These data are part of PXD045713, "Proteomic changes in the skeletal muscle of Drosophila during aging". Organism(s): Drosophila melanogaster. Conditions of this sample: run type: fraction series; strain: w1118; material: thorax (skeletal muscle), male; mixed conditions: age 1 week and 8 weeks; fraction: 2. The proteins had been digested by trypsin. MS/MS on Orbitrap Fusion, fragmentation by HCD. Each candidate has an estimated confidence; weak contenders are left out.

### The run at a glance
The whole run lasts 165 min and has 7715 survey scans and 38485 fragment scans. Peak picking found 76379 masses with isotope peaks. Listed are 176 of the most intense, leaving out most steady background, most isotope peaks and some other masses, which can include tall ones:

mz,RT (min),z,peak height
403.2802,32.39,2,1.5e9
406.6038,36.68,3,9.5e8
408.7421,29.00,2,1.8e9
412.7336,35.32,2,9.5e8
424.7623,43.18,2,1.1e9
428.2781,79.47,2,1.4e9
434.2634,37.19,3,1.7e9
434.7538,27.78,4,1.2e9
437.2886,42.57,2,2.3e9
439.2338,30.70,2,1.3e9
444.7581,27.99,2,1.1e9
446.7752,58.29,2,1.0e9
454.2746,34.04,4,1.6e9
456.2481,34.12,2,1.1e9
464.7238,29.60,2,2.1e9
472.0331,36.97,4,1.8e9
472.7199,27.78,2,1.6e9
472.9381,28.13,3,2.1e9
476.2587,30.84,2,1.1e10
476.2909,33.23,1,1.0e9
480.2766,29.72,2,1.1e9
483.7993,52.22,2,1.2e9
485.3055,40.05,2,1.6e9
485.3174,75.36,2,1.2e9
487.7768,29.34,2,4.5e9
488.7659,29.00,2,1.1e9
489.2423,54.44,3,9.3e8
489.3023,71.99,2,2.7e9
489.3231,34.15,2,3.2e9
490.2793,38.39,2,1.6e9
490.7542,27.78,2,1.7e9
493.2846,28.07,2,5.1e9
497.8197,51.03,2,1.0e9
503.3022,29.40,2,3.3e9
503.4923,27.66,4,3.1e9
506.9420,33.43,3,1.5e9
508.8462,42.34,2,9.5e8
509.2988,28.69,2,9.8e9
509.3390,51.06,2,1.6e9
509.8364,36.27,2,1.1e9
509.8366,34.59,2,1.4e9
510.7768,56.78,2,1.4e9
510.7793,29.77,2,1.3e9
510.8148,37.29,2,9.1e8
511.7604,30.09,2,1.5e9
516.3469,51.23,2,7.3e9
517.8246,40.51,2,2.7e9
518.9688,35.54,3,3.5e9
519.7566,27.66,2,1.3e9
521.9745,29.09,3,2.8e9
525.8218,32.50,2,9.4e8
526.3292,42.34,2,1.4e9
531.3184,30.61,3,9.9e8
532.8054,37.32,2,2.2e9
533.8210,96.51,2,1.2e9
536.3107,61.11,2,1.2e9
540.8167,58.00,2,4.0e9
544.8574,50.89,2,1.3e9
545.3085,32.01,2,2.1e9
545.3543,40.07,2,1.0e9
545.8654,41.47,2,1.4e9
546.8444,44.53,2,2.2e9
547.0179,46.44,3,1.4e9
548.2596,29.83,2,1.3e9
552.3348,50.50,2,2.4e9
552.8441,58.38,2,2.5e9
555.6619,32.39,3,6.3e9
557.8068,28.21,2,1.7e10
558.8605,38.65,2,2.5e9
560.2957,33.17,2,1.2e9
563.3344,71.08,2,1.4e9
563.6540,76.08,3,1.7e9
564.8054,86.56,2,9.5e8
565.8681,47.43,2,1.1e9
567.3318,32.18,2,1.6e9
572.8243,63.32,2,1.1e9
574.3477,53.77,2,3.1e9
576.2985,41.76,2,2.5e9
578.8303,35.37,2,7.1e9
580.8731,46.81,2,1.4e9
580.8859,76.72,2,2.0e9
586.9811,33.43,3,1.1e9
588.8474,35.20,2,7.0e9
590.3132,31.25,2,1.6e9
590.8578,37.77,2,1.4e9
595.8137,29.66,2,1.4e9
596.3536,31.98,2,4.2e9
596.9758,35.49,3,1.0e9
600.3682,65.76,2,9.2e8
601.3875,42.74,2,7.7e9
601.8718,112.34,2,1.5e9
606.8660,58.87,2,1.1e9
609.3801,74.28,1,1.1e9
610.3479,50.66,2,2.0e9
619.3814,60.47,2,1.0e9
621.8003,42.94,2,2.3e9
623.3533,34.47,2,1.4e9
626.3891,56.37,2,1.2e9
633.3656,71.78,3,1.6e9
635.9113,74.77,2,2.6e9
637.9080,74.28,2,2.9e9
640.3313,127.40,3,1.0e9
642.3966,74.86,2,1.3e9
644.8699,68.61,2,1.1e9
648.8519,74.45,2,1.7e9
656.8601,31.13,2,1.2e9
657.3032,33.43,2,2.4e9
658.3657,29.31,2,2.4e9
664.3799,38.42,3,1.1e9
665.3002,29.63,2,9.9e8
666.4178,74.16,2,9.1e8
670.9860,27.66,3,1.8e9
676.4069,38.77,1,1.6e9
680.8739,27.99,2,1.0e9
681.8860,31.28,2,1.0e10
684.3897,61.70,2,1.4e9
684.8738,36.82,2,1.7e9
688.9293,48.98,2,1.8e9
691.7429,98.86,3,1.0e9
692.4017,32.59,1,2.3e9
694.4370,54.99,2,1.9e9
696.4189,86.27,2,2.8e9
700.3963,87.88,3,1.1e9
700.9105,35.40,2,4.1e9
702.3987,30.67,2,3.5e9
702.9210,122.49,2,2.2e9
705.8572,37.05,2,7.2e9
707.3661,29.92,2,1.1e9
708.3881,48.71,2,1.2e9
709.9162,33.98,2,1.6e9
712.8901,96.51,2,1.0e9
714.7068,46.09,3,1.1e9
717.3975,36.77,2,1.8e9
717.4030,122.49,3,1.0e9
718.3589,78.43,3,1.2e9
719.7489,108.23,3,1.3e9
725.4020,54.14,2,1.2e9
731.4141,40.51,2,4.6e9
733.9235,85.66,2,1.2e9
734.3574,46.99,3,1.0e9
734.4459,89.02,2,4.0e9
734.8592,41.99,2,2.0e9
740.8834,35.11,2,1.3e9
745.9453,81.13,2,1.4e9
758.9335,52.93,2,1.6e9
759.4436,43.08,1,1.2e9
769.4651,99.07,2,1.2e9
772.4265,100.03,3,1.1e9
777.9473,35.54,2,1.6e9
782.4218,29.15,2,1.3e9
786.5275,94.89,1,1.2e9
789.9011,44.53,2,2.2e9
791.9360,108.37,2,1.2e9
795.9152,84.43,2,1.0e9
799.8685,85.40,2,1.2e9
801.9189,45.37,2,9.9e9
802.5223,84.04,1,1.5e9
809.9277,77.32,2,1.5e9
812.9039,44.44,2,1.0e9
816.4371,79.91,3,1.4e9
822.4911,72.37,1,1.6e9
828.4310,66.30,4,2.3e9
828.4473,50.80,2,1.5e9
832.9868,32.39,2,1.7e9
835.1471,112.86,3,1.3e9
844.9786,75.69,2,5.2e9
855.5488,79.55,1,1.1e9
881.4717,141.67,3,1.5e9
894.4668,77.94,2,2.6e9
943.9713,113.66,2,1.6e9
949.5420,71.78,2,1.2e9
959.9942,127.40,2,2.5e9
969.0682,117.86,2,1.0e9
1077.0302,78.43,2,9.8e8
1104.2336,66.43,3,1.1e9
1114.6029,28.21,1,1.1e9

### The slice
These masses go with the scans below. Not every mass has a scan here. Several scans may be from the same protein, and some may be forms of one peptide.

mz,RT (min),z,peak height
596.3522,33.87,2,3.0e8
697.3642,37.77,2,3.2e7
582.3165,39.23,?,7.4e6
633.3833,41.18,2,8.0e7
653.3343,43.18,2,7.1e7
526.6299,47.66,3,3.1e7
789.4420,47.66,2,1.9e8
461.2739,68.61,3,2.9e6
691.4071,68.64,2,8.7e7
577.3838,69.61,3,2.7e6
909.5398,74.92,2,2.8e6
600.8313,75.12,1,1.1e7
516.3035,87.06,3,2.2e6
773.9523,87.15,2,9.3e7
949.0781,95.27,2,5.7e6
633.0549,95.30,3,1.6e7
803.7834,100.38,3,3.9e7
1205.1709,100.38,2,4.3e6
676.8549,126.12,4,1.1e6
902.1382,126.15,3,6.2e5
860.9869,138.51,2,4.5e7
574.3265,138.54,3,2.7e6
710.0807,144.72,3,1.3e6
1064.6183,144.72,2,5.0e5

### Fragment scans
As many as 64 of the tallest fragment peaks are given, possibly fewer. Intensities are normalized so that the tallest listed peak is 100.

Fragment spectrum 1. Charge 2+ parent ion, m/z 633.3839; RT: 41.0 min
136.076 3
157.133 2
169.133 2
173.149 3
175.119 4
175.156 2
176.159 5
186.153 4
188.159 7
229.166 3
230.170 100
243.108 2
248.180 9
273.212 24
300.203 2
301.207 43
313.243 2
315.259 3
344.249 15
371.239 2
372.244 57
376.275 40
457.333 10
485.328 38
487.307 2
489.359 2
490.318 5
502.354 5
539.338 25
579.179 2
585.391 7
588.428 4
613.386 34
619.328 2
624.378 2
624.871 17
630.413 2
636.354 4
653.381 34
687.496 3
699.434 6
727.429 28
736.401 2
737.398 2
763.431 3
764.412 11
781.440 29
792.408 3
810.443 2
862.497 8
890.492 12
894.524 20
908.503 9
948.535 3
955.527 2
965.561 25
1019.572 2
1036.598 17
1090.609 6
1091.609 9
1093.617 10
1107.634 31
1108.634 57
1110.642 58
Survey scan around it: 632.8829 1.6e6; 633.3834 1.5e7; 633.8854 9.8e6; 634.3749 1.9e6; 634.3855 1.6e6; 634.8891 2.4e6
Call: (+229.16)-AALQNYK(+229.16)
ID confidence: secure, 99%
Fragment matches: imm Y at 136.076, tag ion at 230.170, internal QN at 243.108, a1 at 273.212, b1 at 301.207, a2 at 344.249, b2 at 372.244, y1 at 376.275, a3 at 457.333, b3 at 485.328, y2 at 539.338, a4 at 585.391, b4 at 613.386, precursor-H2O^2 at 624.378, precursor-NH3^2 at 624.871, y3-NH3 at 636.354, y3 at 653.381, a5 at 699.434, b5 at 727.429, y4-H2O at 763.431, y4-NH3 at 764.412, y4 at 781.440, a6 at 862.497, b6 at 890.492, y5 at 894.524, y6-NH3 at 948.535, y6 at 965.561

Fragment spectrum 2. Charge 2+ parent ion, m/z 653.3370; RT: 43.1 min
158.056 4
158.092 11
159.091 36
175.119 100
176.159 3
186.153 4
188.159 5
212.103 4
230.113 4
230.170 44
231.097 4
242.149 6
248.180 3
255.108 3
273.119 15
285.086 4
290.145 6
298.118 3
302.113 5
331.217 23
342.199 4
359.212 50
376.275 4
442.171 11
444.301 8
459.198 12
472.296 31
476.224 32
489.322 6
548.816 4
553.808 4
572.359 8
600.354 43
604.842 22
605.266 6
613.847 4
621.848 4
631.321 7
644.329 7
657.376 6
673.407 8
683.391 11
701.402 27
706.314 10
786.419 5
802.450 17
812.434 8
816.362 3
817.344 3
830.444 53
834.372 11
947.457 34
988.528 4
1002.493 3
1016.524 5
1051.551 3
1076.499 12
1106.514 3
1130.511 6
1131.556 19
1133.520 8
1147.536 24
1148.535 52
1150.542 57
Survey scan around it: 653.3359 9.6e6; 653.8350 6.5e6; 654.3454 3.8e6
Call: (+229.16)-ELQTEWDR
ID confidence: secure, 99%
Fragment matches: y1-NH3 at 158.092, imm W at 159.091, y1 at 175.119, internal QT-H2O at 212.103, internal QT at 230.113, tag ion at 230.170, internal TE at 231.097, internal LQ at 242.149, y2-NH3 at 273.119, y2 at 290.145, internal WD at 302.113, a1 at 331.217, b1 at 359.212, a2 at 444.301, y3-NH3 at 459.198, b2 at 472.296, y3 at 476.224, a3 at 572.359, b3 at 600.354, y4 at 605.266, precursor-H2O^2 at 644.329, a4 at 673.407, b4-H2O at 683.391, b4 at 701.402, y5 at 706.314, a5 at 802.450, b5-H2O at 812.434, y6-H2O at 816.362, y6-NH3 at 817.344, b5 at 830.444, y6 at 834.372, y7 at 947.457, a6 at 988.528, b6 at 1016.524, b7 at 1131.556

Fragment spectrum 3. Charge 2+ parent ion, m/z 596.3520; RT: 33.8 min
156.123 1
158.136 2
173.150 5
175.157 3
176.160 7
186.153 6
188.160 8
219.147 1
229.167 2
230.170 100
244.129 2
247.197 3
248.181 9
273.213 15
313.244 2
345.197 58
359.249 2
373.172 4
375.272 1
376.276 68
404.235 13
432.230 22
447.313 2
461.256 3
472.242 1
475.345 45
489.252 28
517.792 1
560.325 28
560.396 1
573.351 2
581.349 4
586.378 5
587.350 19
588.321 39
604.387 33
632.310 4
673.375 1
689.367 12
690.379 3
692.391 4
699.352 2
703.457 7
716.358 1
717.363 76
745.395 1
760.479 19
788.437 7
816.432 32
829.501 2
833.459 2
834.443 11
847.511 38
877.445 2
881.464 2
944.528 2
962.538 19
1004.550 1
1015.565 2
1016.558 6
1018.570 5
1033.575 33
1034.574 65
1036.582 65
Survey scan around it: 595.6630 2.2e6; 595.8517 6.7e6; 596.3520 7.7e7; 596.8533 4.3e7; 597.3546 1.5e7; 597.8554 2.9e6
Call: (+229.16)-DSGVEVK(+229.16)
ID confidence: secure, 99%
Fragment matches: tag ion at 230.170, internal SGV at 244.129, b1 at 345.197, y1-NH3 at 359.249, internal SGVE at 373.172, y1 at 376.276, a2 at 404.235, b2 at 432.230, a3 at 461.256, y2 at 475.345, b3 at 489.252, a4 at 560.325, y3-H2O at 586.378, precursor-H2O^2 at 587.350, b4 at 588.321, y3 at 604.387, a5 at 689.367, b5-H2O at 699.352, y4 at 703.457, b5 at 717.363, y5 at 760.479, a6 at 788.437, b6 at 816.432, y6-H2O at 829.501, y6 at 847.511

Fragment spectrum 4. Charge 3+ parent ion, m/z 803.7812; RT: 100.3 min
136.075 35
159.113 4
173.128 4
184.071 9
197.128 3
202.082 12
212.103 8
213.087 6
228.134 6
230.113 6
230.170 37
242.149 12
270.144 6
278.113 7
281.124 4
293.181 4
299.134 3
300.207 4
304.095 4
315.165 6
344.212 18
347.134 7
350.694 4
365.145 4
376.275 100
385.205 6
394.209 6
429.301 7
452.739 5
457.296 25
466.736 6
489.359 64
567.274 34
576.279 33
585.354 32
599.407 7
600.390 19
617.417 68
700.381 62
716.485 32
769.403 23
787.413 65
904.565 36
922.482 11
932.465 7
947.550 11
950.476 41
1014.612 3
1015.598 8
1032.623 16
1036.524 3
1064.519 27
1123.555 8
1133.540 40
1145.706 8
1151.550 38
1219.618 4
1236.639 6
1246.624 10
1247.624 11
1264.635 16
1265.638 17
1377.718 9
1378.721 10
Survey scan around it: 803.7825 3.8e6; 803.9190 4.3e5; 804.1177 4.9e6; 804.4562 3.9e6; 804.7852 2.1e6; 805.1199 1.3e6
Call: (+229.16)-NIQDSYNSLLQTSVQIK(+229.16)
ID confidence: secure, 99%
Fragment matches: imm Y at 136.075, internal NS-H2O at 184.071, internal NS at 202.082, internal QT-H2O at 212.103, internal VQ at 228.134, internal QT at 230.113, tag ion at 230.170, internal IQ at 242.149, internal YN at 278.113, internal NSL at 315.165, b1 at 344.212, internal SYN-H2O at 347.134, internal SYN at 365.145, y1 at 376.275, a2 at 429.301, b2 at 457.296, y2 at 489.359, b3 at 585.354, y3-H2O at 599.407, y3-NH3 at 600.390, y3 at 617.417, b4 at 700.381, y4 at 716.485, b5-H2O at 769.403, b5 at 787.413, y6 at 904.565, a6 at 922.482, b6-H2O at 932.465, b6 at 950.476, y7-H2O at 1014.612, y7-NH3 at 1015.598, y7 at 1032.623, a7 at 1036.524, b7 at 1064.519, a8 at 1123.555, b8-H2O at 1133.540, y8 at 1145.706, b8 at 1151.550, a9 at 1236.639, b9-H2O at 1246.624, b9-H2O+i at 1247.624, b9 at 1264.635, b9+i at 1265.638, b10 at 1377.718, b10+i at 1378.721

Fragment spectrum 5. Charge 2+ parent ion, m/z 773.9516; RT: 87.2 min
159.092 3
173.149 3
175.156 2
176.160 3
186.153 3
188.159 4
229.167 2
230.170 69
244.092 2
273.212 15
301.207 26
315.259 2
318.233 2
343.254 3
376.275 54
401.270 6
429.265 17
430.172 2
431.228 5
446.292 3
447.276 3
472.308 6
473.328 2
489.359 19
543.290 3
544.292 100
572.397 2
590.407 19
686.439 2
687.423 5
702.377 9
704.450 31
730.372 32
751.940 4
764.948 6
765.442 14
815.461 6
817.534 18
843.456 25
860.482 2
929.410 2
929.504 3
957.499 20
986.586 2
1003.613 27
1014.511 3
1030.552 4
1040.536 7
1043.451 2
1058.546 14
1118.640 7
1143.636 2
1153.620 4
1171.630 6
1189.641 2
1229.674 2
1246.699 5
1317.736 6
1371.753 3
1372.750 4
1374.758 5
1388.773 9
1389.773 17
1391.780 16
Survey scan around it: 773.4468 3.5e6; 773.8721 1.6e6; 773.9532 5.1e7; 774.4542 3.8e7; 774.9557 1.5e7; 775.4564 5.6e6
Call: (+229.16)-AQDWLNTIK(+229.16)
ID confidence: secure, 99%
Fragment matches: imm W at 159.092, tag ion at 230.170, internal QD at 244.092, a1 at 273.212, b1 at 301.207, y1 at 376.275, a2 at 401.270, b2 at 429.265, internal QDW at 430.172, y2 at 489.359, b3 at 544.292, y3-H2O at 572.397, y3 at 590.407, y4-H2O at 686.439, y4-NH3 at 687.423, a4 at 702.377, y4 at 704.450, b4 at 730.372, precursor-H2O^2 at 764.948, precursor-NH3^2 at 765.442, a5 at 815.461, y5 at 817.534, b5 at 843.456, a6 at 929.504, b6 at 957.499, y6-NH3 at 986.586, y6 at 1003.613, a7 at 1030.552, b7-H2O at 1040.536, b7 at 1058.546, y7 at 1118.640, a8 at 1143.636, b8-H2O at 1153.620, b8 at 1171.630, y8-NH3 at 1229.674, y8 at 1246.699

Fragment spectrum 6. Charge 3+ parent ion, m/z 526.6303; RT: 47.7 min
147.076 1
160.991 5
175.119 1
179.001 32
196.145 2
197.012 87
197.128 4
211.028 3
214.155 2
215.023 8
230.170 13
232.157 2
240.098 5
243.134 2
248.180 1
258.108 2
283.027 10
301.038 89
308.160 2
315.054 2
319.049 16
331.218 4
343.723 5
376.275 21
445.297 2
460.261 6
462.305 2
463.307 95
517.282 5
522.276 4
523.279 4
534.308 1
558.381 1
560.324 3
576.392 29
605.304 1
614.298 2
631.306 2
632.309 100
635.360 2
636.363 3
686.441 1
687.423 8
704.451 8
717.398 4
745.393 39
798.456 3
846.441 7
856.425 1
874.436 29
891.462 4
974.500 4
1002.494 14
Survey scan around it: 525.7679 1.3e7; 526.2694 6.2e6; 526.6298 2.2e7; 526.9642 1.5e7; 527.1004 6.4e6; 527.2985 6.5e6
Call: (+229.16)-TEGDLEQISK(+229.16)
ID confidence: secure, 99%
Fragment matches: tag ion at 230.170, y2^2 at 232.157, internal EQ-H2O at 240.098, internal LE at 243.134, internal EQ at 258.108, b1 at 331.218, y4-H2O^2 at 343.723, y1 at 376.275, y2-H2O at 445.297, b2 at 460.261, y2 at 463.307, b3 at 517.282, y3-H2O at 558.381, y3 at 576.392, b4-H2O at 614.298, b4 at 632.309, y4-H2O at 686.441, y4-NH3 at 687.423, y4 at 704.451, a5 at 717.398, b5 at 745.393, a6 at 846.441, b6-H2O at 856.425, b6 at 874.436, a7 at 974.500, b7 at 1002.494

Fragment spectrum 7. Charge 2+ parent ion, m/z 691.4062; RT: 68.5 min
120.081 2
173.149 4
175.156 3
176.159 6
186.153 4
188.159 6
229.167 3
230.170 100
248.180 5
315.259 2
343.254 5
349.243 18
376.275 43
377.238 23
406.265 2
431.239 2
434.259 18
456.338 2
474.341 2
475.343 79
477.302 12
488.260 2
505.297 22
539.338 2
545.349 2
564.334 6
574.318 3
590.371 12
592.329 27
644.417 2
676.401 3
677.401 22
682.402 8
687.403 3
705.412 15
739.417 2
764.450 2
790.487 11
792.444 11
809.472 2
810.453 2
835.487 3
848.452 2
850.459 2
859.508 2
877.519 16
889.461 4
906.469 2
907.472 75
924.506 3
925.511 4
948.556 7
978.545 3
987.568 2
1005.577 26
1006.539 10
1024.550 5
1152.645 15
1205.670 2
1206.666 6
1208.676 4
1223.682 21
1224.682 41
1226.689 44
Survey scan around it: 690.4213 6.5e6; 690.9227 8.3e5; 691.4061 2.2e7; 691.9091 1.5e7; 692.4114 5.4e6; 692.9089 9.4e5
Call: (+229.16)-FGASLSDVK(+229.16)
ID confidence: secure, 99%
Fragment matches: imm F at 120.081, tag ion at 230.170, a1 at 349.243, y1 at 376.275, b1 at 377.238, a2 at 406.265, b2 at 434.259, y2 at 475.343, a3 at 477.302, b3 at 505.297, a4 at 564.334, b4-H2O at 574.318, y3 at 590.371, b4 at 592.329, y4 at 677.401, precursor-H2O^2 at 682.402, b5-H2O at 687.403, b5 at 705.412, a6 at 764.450, y5 at 790.487, b6 at 792.444, y6-H2O at 859.508, y6 at 877.519, b7-H2O at 889.461, b7 at 907.472, y7 at 948.556, a8 at 978.545, y8-H2O at 987.568, y8 at 1005.577, b8 at 1006.539

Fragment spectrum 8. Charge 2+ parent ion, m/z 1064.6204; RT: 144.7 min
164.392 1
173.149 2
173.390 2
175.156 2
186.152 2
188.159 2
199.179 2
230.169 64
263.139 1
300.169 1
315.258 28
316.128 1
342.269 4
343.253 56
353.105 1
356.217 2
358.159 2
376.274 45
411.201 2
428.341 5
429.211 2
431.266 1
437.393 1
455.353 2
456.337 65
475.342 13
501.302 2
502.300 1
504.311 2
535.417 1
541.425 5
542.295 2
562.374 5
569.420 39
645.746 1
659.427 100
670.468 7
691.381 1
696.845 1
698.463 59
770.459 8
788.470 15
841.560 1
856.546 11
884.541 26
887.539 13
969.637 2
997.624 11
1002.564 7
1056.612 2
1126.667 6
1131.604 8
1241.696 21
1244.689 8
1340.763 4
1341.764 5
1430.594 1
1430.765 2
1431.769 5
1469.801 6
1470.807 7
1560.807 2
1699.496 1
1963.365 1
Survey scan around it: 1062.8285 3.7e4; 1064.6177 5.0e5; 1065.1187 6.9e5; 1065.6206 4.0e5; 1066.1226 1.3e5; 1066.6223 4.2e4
Call: (+229.16)-ILIEWLEDVEPSVK(+229.16)
ID confidence: secure, 99%
Fragment matches: tag ion at 230.169, internal WL at 300.169, a1 at 315.258, internal EW at 316.128, b1 at 343.253, internal LIE at 356.217, internal LED at 358.159, y1 at 376.274, internal IEW-H2O at 411.201, a2 at 428.341, internal IEW at 429.211, b2 at 456.337, y2 at 475.342, a3 at 541.425, internal LIEW at 542.295, y3 at 562.374, b3 at 569.420, y4 at 659.427, a4 at 670.468, b4 at 698.463, y5-H2O at 770.459, y5 at 788.470, a5 at 856.546, b5 at 884.541, y6 at 887.539, b6 at 997.624, y7 at 1002.564, b7 at 1126.667, y8 at 1131.604, b8 at 1241.696, y9 at 1244.689, b9 at 1340.763, b9+i at 1341.764, y10 at 1430.765, b10 at 1469.801, b10+i at 1470.807

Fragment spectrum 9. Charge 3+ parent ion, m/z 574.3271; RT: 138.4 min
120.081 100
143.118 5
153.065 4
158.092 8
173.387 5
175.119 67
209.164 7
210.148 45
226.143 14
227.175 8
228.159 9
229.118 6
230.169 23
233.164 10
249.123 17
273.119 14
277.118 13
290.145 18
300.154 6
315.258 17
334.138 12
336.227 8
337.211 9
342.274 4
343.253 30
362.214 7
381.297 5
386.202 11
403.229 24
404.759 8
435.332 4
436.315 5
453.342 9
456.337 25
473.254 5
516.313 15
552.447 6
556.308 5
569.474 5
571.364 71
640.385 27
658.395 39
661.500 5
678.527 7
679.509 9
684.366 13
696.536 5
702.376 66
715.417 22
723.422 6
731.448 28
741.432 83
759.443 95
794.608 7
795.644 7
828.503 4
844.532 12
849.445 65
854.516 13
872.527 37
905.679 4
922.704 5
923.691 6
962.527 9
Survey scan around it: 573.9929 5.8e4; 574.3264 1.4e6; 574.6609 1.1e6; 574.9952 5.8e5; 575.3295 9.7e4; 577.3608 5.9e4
Call: (+229.16)-ILDSTLFEGLIDR
ID confidence: secure, 99%
Fragment matches: imm F at 120.081, y1-NH3 at 158.092, y1 at 175.119, internal LI at 227.175, internal LD at 229.118, tag ion at 230.169, internal FE-CO at 249.123, y2-NH3 at 273.119, internal FE at 277.118, y2 at 290.145, internal EGL at 300.154, a1 at 315.258, internal FEG at 334.138, b1 at 343.253, y3-NH3 at 386.202, y3 at 403.229, b2 at 456.337, y8-NH3^2 at 473.254, y4 at 516.313, y5-NH3 at 556.308, b3 at 571.364, b4-H2O at 640.385, b4 at 658.395, y6-H2O at 684.366, y6 at 702.376, a5 at 731.448, b5-H2O at 741.432, b5 at 759.443, a6 at 844.532, y7 at 849.445, b6-H2O at 854.516, b6 at 872.527, y8 at 962.527

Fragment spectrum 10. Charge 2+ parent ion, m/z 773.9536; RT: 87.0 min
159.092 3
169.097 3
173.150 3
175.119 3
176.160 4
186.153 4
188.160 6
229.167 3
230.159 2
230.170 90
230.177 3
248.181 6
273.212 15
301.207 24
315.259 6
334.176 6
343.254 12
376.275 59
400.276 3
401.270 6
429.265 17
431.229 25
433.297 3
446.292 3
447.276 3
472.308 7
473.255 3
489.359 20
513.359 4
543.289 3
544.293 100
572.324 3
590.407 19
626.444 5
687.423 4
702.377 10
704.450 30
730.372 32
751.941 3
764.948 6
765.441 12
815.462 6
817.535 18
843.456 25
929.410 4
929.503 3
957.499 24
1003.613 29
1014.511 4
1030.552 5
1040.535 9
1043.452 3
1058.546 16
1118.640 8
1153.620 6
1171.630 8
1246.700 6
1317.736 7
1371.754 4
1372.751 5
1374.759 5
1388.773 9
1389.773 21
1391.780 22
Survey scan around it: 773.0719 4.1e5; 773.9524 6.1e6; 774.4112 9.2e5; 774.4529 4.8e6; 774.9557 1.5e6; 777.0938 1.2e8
The same precursor as scan 5 and at about the same time. Recurring here: scan 5's y1, y2, y3, y4, y5, y6, y7 and y8.
Call: (+229.16)-AQDWLNTIK(+229.16)
ID confidence: secure, 99%
Fragment matches: imm W at 159.092, tag ion at 230.170, a1 at 273.212, b1 at 301.207, y1 at 376.275, a2 at 401.270, b2 at 429.265, y2 at 489.359, b3 at 544.293, y3 at 590.407, y4-NH3 at 687.423, a4 at 702.377, y4 at 704.450, b4 at 730.372, precursor-H2O^2 at 764.948, precursor-NH3^2 at 765.441, a5 at 815.462, y5 at 817.535, b5 at 843.456, a6 at 929.503, b6 at 957.499, y6 at 1003.613, a7 at 1030.552, b7-H2O at 1040.535, b7 at 1058.546, y7 at 1118.640, b8-H2O at 1153.620, b8 at 1171.630, y8 at 1246.700

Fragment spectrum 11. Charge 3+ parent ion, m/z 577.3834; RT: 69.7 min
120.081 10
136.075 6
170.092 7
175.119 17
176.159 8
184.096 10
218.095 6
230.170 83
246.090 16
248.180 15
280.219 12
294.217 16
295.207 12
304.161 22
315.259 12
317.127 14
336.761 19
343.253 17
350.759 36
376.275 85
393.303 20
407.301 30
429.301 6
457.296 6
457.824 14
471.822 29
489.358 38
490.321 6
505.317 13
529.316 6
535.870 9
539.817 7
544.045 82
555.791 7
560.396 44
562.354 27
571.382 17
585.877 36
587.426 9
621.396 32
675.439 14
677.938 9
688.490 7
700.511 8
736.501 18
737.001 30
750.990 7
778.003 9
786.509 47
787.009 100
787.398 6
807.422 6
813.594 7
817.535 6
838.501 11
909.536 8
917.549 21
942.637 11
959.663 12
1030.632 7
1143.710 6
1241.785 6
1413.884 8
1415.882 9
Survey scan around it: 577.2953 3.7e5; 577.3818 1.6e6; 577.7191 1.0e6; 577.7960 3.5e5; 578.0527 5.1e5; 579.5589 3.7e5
Call: unknown

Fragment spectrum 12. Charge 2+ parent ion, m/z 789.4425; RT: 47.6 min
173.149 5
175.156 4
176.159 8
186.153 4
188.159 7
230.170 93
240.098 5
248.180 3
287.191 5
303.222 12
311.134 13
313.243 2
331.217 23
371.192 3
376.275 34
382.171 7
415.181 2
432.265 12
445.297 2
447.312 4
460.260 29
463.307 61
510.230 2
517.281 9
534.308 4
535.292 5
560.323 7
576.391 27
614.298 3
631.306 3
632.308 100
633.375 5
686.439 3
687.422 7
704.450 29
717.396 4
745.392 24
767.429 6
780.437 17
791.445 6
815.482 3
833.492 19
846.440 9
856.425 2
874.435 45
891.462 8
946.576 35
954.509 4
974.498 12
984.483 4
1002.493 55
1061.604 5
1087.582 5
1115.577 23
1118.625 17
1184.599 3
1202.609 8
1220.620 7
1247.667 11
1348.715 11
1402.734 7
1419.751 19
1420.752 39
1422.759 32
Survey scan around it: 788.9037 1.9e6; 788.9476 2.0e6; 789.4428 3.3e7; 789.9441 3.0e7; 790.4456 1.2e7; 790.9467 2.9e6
The same neutral mass as scan 6, at another charge and at about the same time. Shared peaks include scan 6's b4, b5, b6, b7, y1, y2, y3 and y4.
Call: (+229.16)-TEGDLEQISK(+229.16)
ID confidence: secure, 99%
Fragment matches: tag ion at 230.170, a1 at 303.222, b1 at 331.217, internal LEQ at 371.192, y1 at 376.275, internal EGDL at 415.181, a2 at 432.265, y2-H2O at 445.297, b2 at 460.260, y2 at 463.307, b3 at 517.281, y3 at 576.391, b4-H2O at 614.298, b4 at 632.308, y4-H2O at 686.439, y4-NH3 at 687.422, y4 at 704.450, a5 at 717.396, b5 at 745.392, precursor-H2O^2 at 780.437, y5-H2O at 815.482, y5 at 833.492, a6 at 846.440, b6-H2O at 856.425, b6 at 874.435, y6 at 946.576, a7 at 974.498, b7-H2O at 984.483, b7 at 1002.493, y7 at 1061.604, a8 at 1087.582, b8 at 1115.577, y8 at 1118.625, b9-H2O at 1184.599, b9 at 1202.609, y9 at 1247.667

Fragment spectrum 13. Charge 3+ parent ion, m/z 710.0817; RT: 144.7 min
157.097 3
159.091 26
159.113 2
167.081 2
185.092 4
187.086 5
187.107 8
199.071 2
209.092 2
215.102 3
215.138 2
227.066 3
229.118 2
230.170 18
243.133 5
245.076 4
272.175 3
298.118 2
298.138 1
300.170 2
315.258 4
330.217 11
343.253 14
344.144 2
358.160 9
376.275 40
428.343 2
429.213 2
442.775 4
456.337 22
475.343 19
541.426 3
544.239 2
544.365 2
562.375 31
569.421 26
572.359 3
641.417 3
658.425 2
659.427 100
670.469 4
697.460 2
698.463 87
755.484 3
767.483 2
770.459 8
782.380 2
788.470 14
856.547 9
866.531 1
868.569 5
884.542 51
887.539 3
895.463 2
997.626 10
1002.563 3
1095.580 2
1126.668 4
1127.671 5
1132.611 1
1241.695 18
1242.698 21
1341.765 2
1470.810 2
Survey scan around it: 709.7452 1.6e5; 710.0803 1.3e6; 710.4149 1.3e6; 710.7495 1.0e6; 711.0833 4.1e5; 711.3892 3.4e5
The same neutral mass as scan 8, in a different charge state and at about the same time. Recurring here: that scan's b8, y1, y2, y3, y4, y5, y6 and y7.
Call: (+229.16)-ILIEWLEDVEPSVK(+229.16)
ID confidence: secure, 99%
Fragment matches: internal PS-CO at 157.097, imm W at 159.091, internal SV-CO at 159.113, internal PS-H2O at 167.081, internal PS at 185.092, internal SV at 187.107, internal DV at 215.102, internal IE-CO at 215.138, internal ED-H2O at 227.066, internal VE at 229.118, tag ion at 230.170, internal IE at 243.133, internal ED at 245.076, internal WL-CO at 272.175, internal WL at 300.170, a1 at 315.258, y4^2 at 330.217, b1 at 343.253, internal EDV at 344.144, internal LED at 358.160, y1 at 376.275, a2 at 428.343, internal IEW at 429.213, b2 at 456.337, y2 at 475.343, a3 at 541.426, internal WLED at 544.239, y3-H2O at 544.365, y3 at 562.375, b3 at 569.421, y4-H2O at 641.417, y4 at 659.427, a4 at 670.469, b4 at 698.463, y5-H2O at 770.459, y5 at 788.470, a5 at 856.547, b5-H2O at 866.531, b5 at 884.542, y6 at 887.539, b6 at 997.626, y7 at 1002.563, b7 at 1126.668, b7+i at 1127.671, b8 at 1241.695, b8+i at 1242.698

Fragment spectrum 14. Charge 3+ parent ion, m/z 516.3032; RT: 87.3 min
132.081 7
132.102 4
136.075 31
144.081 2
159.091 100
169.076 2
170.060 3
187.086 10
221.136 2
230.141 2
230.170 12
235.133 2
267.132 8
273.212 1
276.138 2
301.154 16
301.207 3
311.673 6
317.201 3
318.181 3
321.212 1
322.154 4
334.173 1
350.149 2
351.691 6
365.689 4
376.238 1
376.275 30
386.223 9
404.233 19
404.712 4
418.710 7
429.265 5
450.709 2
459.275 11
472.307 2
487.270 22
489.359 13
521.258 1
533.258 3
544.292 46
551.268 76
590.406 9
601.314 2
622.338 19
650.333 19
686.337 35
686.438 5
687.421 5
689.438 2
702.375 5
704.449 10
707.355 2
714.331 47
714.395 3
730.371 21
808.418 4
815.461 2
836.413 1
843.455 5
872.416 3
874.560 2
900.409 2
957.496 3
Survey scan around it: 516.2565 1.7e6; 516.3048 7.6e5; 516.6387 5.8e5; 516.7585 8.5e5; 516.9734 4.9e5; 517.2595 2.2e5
The same neutral mass as scan 5, at another charge and at about the same time. Shared peaks include scan 5's b3, b4, b5, b6, y1, y2, y3 and y4.
Call: (+229.16)-AQDWLNTIK(+229.16)
ID confidence: secure, 99%
Fragment matches: imm W at 159.091, tag ion at 230.170, a1 at 273.212, b1 at 301.207, y1 at 376.275, b2 at 429.265, y2 at 489.359, b3 at 544.292, y3 at 590.406, y4-H2O at 686.438, y4-NH3 at 687.421, a4 at 702.375, y4 at 704.449, b4 at 730.371, a5 at 815.461, b5 at 843.455, b6 at 957.496

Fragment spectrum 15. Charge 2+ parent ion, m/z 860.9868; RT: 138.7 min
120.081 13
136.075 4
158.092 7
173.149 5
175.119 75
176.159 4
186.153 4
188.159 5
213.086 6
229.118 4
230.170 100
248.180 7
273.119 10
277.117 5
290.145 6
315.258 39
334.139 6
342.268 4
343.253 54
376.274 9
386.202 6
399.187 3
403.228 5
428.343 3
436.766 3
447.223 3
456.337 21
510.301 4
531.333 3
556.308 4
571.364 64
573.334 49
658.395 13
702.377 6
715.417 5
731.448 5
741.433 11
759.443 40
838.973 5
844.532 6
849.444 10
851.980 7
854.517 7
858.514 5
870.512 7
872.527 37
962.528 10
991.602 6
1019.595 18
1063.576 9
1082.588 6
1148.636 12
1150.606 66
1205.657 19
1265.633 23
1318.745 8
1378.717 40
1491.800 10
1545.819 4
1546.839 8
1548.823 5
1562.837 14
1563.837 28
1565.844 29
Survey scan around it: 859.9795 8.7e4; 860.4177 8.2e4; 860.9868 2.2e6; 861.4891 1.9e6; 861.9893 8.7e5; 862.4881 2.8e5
Same neutral mass as scan 9, at another charge and at about the same time. Recurring here: that scan's b5, b6, y1, y2, y3, y6, y7 and y8.
Call: (+229.16)-ILDSTLFEGLIDR
ID confidence: secure, 99%
Fragment matches: imm F at 120.081, y1-NH3 at 158.092, y1 at 175.119, internal LD at 229.118, tag ion at 230.170, y2-NH3 at 273.119, internal FE at 277.117, y2 at 290.145, a1 at 315.258, internal FEG at 334.139, b1 at 343.253, y3-NH3 at 386.202, y3 at 403.228, a2 at 428.343, internal LFEG at 447.223, b2 at 456.337, y5-NH3 at 556.308, b3 at 571.364, y5 at 573.334, b4 at 658.395, y6 at 702.377, a5 at 731.448, b5-H2O at 741.433, b5 at 759.443, a6 at 844.532, y7 at 849.444, precursor-H2O^2 at 851.980, b6-H2O at 854.517, b6 at 872.527, y8 at 962.528, a7 at 991.602, b7 at 1019.595, y9 at 1063.576, b8 at 1148.636, y10 at 1150.606, b9 at 1205.657, y11 at 1265.633, b10 at 1318.745, y12 at 1378.717, b12 at 1546.839

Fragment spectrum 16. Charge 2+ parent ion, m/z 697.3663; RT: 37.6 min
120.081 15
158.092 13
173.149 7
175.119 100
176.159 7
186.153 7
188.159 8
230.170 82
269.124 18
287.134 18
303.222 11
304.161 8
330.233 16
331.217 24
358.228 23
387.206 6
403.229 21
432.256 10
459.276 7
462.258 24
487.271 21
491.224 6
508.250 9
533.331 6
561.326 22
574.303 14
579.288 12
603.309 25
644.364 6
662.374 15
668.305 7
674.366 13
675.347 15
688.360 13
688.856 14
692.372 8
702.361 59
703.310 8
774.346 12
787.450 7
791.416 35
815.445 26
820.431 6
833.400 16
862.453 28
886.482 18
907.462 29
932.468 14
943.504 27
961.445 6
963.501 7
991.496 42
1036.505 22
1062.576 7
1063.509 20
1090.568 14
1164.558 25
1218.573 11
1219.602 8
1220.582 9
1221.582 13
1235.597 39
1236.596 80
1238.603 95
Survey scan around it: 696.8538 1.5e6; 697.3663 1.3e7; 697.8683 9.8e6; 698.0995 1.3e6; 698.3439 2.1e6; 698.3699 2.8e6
Call: (+229.16)-QESQIAGFER
ID confidence: secure, 99%
Fragment matches: imm F at 120.081, y1-NH3 at 158.092, y1 at 175.119, tag ion at 230.170, y2-NH3 at 287.134, y2 at 304.161, a1 at 330.233, b1 at 358.228, a2 at 459.276, b2 at 487.271, y4-NH3 at 491.224, y4 at 508.250, b3 at 574.303, y5 at 579.288, y6-H2O at 674.366, y6-NH3 at 675.347, precursor-H2O^2 at 688.360, precursor-NH3^2 at 688.856, y6 at 692.372, b4 at 702.361, a5 at 787.450, b5 at 815.445, y7 at 820.431, b6 at 886.482, y8 at 907.462, b7 at 943.504, y9 at 1036.505, a8 at 1062.576, b8 at 1090.568

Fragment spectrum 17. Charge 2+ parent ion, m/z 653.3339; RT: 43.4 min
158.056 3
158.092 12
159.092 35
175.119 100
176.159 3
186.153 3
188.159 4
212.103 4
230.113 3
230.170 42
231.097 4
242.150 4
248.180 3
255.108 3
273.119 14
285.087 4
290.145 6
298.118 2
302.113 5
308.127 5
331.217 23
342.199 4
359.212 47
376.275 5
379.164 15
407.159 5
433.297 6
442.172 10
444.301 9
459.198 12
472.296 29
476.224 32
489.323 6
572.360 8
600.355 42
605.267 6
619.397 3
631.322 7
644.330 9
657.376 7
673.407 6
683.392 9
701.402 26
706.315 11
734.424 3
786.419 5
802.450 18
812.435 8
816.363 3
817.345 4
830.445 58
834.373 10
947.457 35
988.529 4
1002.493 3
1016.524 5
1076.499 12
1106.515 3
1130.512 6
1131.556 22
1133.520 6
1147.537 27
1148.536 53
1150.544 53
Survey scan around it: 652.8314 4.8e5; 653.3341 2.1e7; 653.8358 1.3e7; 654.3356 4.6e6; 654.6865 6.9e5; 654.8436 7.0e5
Same precursor as scan 2 and at about the same time. Shared peaks include that scan's b7, y1, y2, y3, y4, y5, y6 and y7.
Call: (+229.16)-ELQTEWDR
ID confidence: secure, 99%
Fragment matches: y1-NH3 at 158.092, imm W at 159.092, y1 at 175.119, internal QT-H2O at 212.103, internal QT at 230.113, tag ion at 230.170, internal TE at 231.097, internal LQ at 242.150, y2-NH3 at 273.119, y2 at 290.145, internal WD at 302.113, a1 at 331.217, b1 at 359.212, a2 at 444.301, y3-NH3 at 459.198, b2 at 472.296, y3 at 476.224, a3 at 572.360, b3 at 600.355, y4 at 605.267, precursor-H2O^2 at 644.330, a4 at 673.407, b4-H2O at 683.392, b4 at 701.402, y5 at 706.315, a5 at 802.450, b5-H2O at 812.435, y6-H2O at 816.363, y6-NH3 at 817.345, b5 at 830.445, y6 at 834.373, y7 at 947.457, a6 at 988.529, b6 at 1016.524, b7 at 1131.556

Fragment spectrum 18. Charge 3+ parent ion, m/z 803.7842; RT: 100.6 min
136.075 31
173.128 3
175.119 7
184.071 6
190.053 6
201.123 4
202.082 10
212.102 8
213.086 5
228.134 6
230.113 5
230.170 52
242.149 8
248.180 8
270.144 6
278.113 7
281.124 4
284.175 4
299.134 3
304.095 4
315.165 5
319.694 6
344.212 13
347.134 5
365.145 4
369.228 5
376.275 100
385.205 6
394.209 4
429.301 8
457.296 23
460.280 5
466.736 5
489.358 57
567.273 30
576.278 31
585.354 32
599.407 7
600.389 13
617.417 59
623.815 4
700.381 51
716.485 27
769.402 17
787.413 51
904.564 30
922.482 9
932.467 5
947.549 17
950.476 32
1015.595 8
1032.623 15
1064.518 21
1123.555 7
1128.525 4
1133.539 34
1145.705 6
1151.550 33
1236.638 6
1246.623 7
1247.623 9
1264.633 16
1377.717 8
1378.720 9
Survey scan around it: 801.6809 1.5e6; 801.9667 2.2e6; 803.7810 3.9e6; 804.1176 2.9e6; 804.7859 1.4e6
The same precursor as scan 4 and at about the same time. Recurring here: scan 4's b10, y1, y2, y3, y4, y6, y7 and y8.
Call: (+229.16)-NIQDSYNSLLQTSVQIK(+229.16)
ID confidence: secure, 99%
Fragment matches: imm Y at 136.075, internal SL-CO at 173.128, internal NS-H2O at 184.071, internal SL at 201.123, internal NS at 202.082, internal QT-H2O at 212.102, internal VQ at 228.134, internal QT at 230.113, tag ion at 230.170, internal IQ at 242.149, internal YN at 278.113, internal NSL at 315.165, b1 at 344.212, internal SYN-H2O at 347.134, internal SYN at 365.145, y1 at 376.275, a2 at 429.301, b2 at 457.296, y2 at 489.358, b3 at 585.354, y3-H2O at 599.407, y3-NH3 at 600.389, y3 at 617.417, b4 at 700.381, y4 at 716.485, b5-H2O at 769.402, b5 at 787.413, y6 at 904.564, a6 at 922.482, b6-H2O at 932.467, b6 at 950.476, y7-NH3 at 1015.595, y7 at 1032.623, b7 at 1064.518, a8 at 1123.555, b8-H2O at 1133.539, y8 at 1145.705, b8 at 1151.550, a9 at 1236.638, b9-H2O at 1246.623, b9-H2O+i at 1247.623, b9 at 1264.633, b10 at 1377.717, b10+i at 1378.720

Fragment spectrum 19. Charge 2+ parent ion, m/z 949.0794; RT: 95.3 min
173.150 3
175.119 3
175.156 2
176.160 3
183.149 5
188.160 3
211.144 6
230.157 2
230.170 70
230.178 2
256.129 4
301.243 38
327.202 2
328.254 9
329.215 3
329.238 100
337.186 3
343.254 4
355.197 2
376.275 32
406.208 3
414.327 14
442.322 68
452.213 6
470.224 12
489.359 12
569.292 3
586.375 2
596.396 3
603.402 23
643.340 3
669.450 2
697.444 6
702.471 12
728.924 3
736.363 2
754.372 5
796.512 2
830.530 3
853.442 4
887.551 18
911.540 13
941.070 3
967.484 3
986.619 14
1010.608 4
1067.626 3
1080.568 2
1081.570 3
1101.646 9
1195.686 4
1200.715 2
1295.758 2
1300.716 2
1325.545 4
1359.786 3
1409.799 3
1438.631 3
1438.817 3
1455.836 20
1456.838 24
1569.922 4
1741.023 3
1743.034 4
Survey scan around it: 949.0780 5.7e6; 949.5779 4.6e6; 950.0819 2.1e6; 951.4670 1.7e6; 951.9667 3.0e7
Call: (+229.16)-VIPGTVDVGQVNIK(+229.16)
ID confidence: secure, 99%
Fragment matches: internal IP-CO at 183.149, internal IP at 211.144, tag ion at 230.170, internal PGT at 256.129, a1 at 301.243, internal VNI at 327.202, b1 at 329.238, internal PGTV at 355.197, y1 at 376.275, a2 at 414.327, b2 at 442.322, internal PGTVD at 470.224, y2 at 489.359, internal PGTVDV at 569.292, y3-NH3 at 586.375, b4 at 596.396, y3 at 603.402, a5 at 669.450, b5 at 697.444, y4 at 702.471, b6 at 796.512, y5 at 830.530, y6 at 887.551, b7 at 911.540, y7 at 986.619, b8 at 1010.608, b9 at 1067.626, y8 at 1101.646, b10 at 1195.686, y9 at 1200.715, y12-NH3 at 1438.817, y12 at 1455.836, y12+i at 1456.838

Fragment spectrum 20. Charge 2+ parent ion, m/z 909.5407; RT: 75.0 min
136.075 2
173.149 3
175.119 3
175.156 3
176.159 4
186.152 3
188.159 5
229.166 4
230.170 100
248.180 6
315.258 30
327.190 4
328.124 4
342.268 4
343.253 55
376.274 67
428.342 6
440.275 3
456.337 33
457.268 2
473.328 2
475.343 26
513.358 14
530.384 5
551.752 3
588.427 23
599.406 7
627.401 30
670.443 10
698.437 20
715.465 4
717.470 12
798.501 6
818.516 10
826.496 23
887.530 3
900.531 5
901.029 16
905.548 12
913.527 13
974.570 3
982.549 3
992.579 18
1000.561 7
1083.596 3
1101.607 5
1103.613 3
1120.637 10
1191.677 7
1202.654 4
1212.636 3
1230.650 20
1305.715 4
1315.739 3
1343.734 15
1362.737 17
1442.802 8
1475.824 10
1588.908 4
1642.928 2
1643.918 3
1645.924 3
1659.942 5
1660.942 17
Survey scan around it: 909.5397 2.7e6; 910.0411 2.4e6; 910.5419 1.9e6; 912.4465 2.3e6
Call: (+229.16)-LLGNAQSSTELVK(+229.16)
ID confidence: secure, 99%
Fragment matches: tag ion at 230.170, a1 at 315.258, b1 at 343.253, y1 at 376.274, a2 at 428.342, b2 at 456.337, y2 at 475.343, b3 at 513.358, y3 at 588.427, a4 at 599.406, b4 at 627.401, a5 at 670.443, b5 at 698.437, y4 at 717.470, a6 at 798.501, y5 at 818.516, b6 at 826.496, y6-H2O at 887.530, precursor-H2O^2 at 900.531, precursor-NH3^2 at 901.029, y6 at 905.548, b7 at 913.527, y7-H2O at 974.570, b8-H2O at 982.549, y7 at 992.579, b8 at 1000.561, b9-H2O at 1083.596, b9 at 1101.607, y8-NH3 at 1103.613, y8 at 1120.637, y9 at 1191.677, a10 at 1202.654, b10-H2O at 1212.636, b10 at 1230.650, y10 at 1305.715, a11 at 1315.739, b11 at 1343.734, y11 at 1362.737, b12 at 1442.802, y12 at 1475.824

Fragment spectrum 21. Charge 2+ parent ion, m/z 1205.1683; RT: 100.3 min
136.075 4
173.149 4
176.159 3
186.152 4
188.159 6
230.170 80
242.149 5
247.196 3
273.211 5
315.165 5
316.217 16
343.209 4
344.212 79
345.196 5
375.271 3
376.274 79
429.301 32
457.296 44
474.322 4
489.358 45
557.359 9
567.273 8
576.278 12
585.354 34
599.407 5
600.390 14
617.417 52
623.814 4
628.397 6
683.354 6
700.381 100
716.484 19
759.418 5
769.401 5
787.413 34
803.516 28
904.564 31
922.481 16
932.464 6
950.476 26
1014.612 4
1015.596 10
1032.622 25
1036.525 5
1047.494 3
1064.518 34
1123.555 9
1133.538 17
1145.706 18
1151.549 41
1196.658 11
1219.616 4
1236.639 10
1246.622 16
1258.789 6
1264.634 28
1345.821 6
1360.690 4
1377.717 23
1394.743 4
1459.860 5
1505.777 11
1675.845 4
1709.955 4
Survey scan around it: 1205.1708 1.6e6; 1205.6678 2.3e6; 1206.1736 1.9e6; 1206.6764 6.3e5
Same neutral mass as scan 4, at another charge and at about the same time. Recurring here: scan 4's b10, y1, y2, y3, y4, y6, y7 and y8.
Call: (+229.16)-NIQDSYNSLLQTSVQIK(+229.16)
ID confidence: secure, 99%
Fragment matches: imm Y at 136.075, tag ion at 230.170, internal IQ at 242.149, internal NSL at 315.165, a1 at 316.217, b1 at 344.212, y1 at 376.274, a2 at 429.301, b2 at 457.296, y2 at 489.358, a3 at 557.359, b3 at 585.354, y3-H2O at 599.407, y3-NH3 at 600.390, y3 at 617.417, b4-NH3 at 683.354, b4 at 700.381, y4 at 716.484, a5 at 759.418, b5-H2O at 769.401, b5 at 787.413, y5 at 803.516, y6 at 904.564, a6 at 922.481, b6-H2O at 932.464, b6 at 950.476, y7-H2O at 1014.612, y7-NH3 at 1015.596, y7 at 1032.622, a7 at 1036.525, b7-NH3 at 1047.494, b7 at 1064.518, a8 at 1123.555, b8-H2O at 1133.538, y8 at 1145.706, b8 at 1151.549, precursor-NH3^2 at 1196.658, a9 at 1236.639, b9-H2O at 1246.622, y9 at 1258.789, b9 at 1264.634, y10 at 1345.821, b10-NH3 at 1360.690, b10 at 1377.717, y11 at 1459.860, b11 at 1505.777, b13-H2O at 1675.845, y13 at 1709.955

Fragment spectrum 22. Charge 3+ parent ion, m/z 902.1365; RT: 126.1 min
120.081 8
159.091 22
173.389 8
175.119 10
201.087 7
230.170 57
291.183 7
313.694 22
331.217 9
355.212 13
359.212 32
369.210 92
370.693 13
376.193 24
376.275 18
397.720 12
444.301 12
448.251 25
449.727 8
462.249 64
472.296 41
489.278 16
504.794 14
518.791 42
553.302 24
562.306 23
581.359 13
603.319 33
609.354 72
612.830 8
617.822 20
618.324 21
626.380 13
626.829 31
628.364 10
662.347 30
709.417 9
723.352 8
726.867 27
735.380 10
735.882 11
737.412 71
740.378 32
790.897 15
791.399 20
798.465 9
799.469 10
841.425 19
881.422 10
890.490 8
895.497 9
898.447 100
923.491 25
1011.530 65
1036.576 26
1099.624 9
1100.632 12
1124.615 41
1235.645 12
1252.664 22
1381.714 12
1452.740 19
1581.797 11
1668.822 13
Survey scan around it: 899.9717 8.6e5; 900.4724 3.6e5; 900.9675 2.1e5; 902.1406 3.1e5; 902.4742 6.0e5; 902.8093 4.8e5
Call: (+229.16)-EIHQWLSEAEQLLGTHNLSGGR
ID confidence: secure, 99%
Fragment matches: imm W at 159.091, y1 at 175.119, internal EA at 201.087, tag ion at 230.170, a1 at 331.217, b1 at 359.212, b4^2 at 369.210, y7^2 at 370.693, y4 at 376.193, a2 at 444.301, y9^2 at 449.727, b5^2 at 462.249, b2 at 472.296, y5 at 489.278, b6^2 at 518.791, b7-H2O^2 at 553.302, b7^2 at 562.306, a3 at 581.359, y6 at 603.319, b3 at 609.354, b8-H2O^2 at 617.822, b8-H2O^2+i at 618.324, b8^2 at 626.829, b9^2 at 662.347, a4 at 709.417, y7-NH3 at 723.352, b10^2 at 726.867, b4 at 737.412, y7 at 740.378, b11^2 at 790.897, y15^2 at 791.399, y8 at 841.425, y9-NH3 at 881.422, a5 at 895.497, y9 at 898.447, b5 at 923.491, y10 at 1011.530, b6 at 1036.576, y11 at 1124.615, y13 at 1381.714, b10 at 1452.740, y15 at 1581.797, y16 at 1668.822

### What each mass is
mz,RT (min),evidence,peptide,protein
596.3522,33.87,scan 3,(+229.16)-DSGVEVK(+229.16),Msp300
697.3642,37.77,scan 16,(+229.16)-QESQIAGFER,Msp300
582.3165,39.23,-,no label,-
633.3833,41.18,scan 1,(+229.16)-AALQNYK(+229.16),Msp300
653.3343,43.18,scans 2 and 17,(+229.16)-ELQTEWDR,Msp300
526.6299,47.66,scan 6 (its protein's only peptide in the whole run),(+229.16)-TEGDLEQISK(+229.16),kra (rests on one peptide)
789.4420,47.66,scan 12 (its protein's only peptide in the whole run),(+229.16)-TEGDLEQISK(+229.16),kra (rests on one peptide)
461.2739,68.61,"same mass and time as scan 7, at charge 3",(+229.16)-FGASLSDVK(+229.16),Msp300
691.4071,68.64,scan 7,(+229.16)-FGASLSDVK(+229.16),Msp300
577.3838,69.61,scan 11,no label,-
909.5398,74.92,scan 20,(+229.16)-LLGNAQSSTELVK(+229.16),Msp300
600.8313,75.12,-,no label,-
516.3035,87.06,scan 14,(+229.16)-AQDWLNTIK(+229.16),Msp300
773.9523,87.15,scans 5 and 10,(+229.16)-AQDWLNTIK(+229.16),Msp300
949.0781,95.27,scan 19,(+229.16)-VIPGTVDVGQVNIK(+229.16),Msp300
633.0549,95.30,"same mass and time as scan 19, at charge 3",(+229.16)-VIPGTVDVGQVNIK(+229.16),Msp300
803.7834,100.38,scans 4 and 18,(+229.16)-NIQDSYNSLLQTSVQIK(+229.16),Msp300
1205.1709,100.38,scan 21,(+229.16)-NIQDSYNSLLQTSVQIK(+229.16),Msp300
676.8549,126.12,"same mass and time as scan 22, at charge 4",(+229.16)-EIHQWLSEAEQLLGTHNLSGGR,Msp300
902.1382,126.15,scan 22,(+229.16)-EIHQWLSEAEQLLGTHNLSGGR,Msp300
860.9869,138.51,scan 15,(+229.16)-ILDSTLFEGLIDR,Msp300
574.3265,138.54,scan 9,(+229.16)-ILDSTLFEGLIDR,Msp300
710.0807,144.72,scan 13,(+229.16)-ILIEWLEDVEPSVK(+229.16),Msp300
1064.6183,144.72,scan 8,(+229.16)-ILIEWLEDVEPSVK(+229.16),Msp300

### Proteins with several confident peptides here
- Scans 1, 2, 3, 4, 5, 7, 8, 9, 10, 13, 14, 15, 16, 17, 18, 19, 20, 21 and 22: 12 peptides of Muscle-specific protein 300 kDa (Msp300, M9MRD1). These scans cover residues 794-800, 1407-1428, 3364-3370, 3440-3448, 3691-3703, 4376-4384, 4777-4790, 5440-5447, 5910-5923, 6509-6525, 11639-11648 and 11927-11939 of its 12345 residues.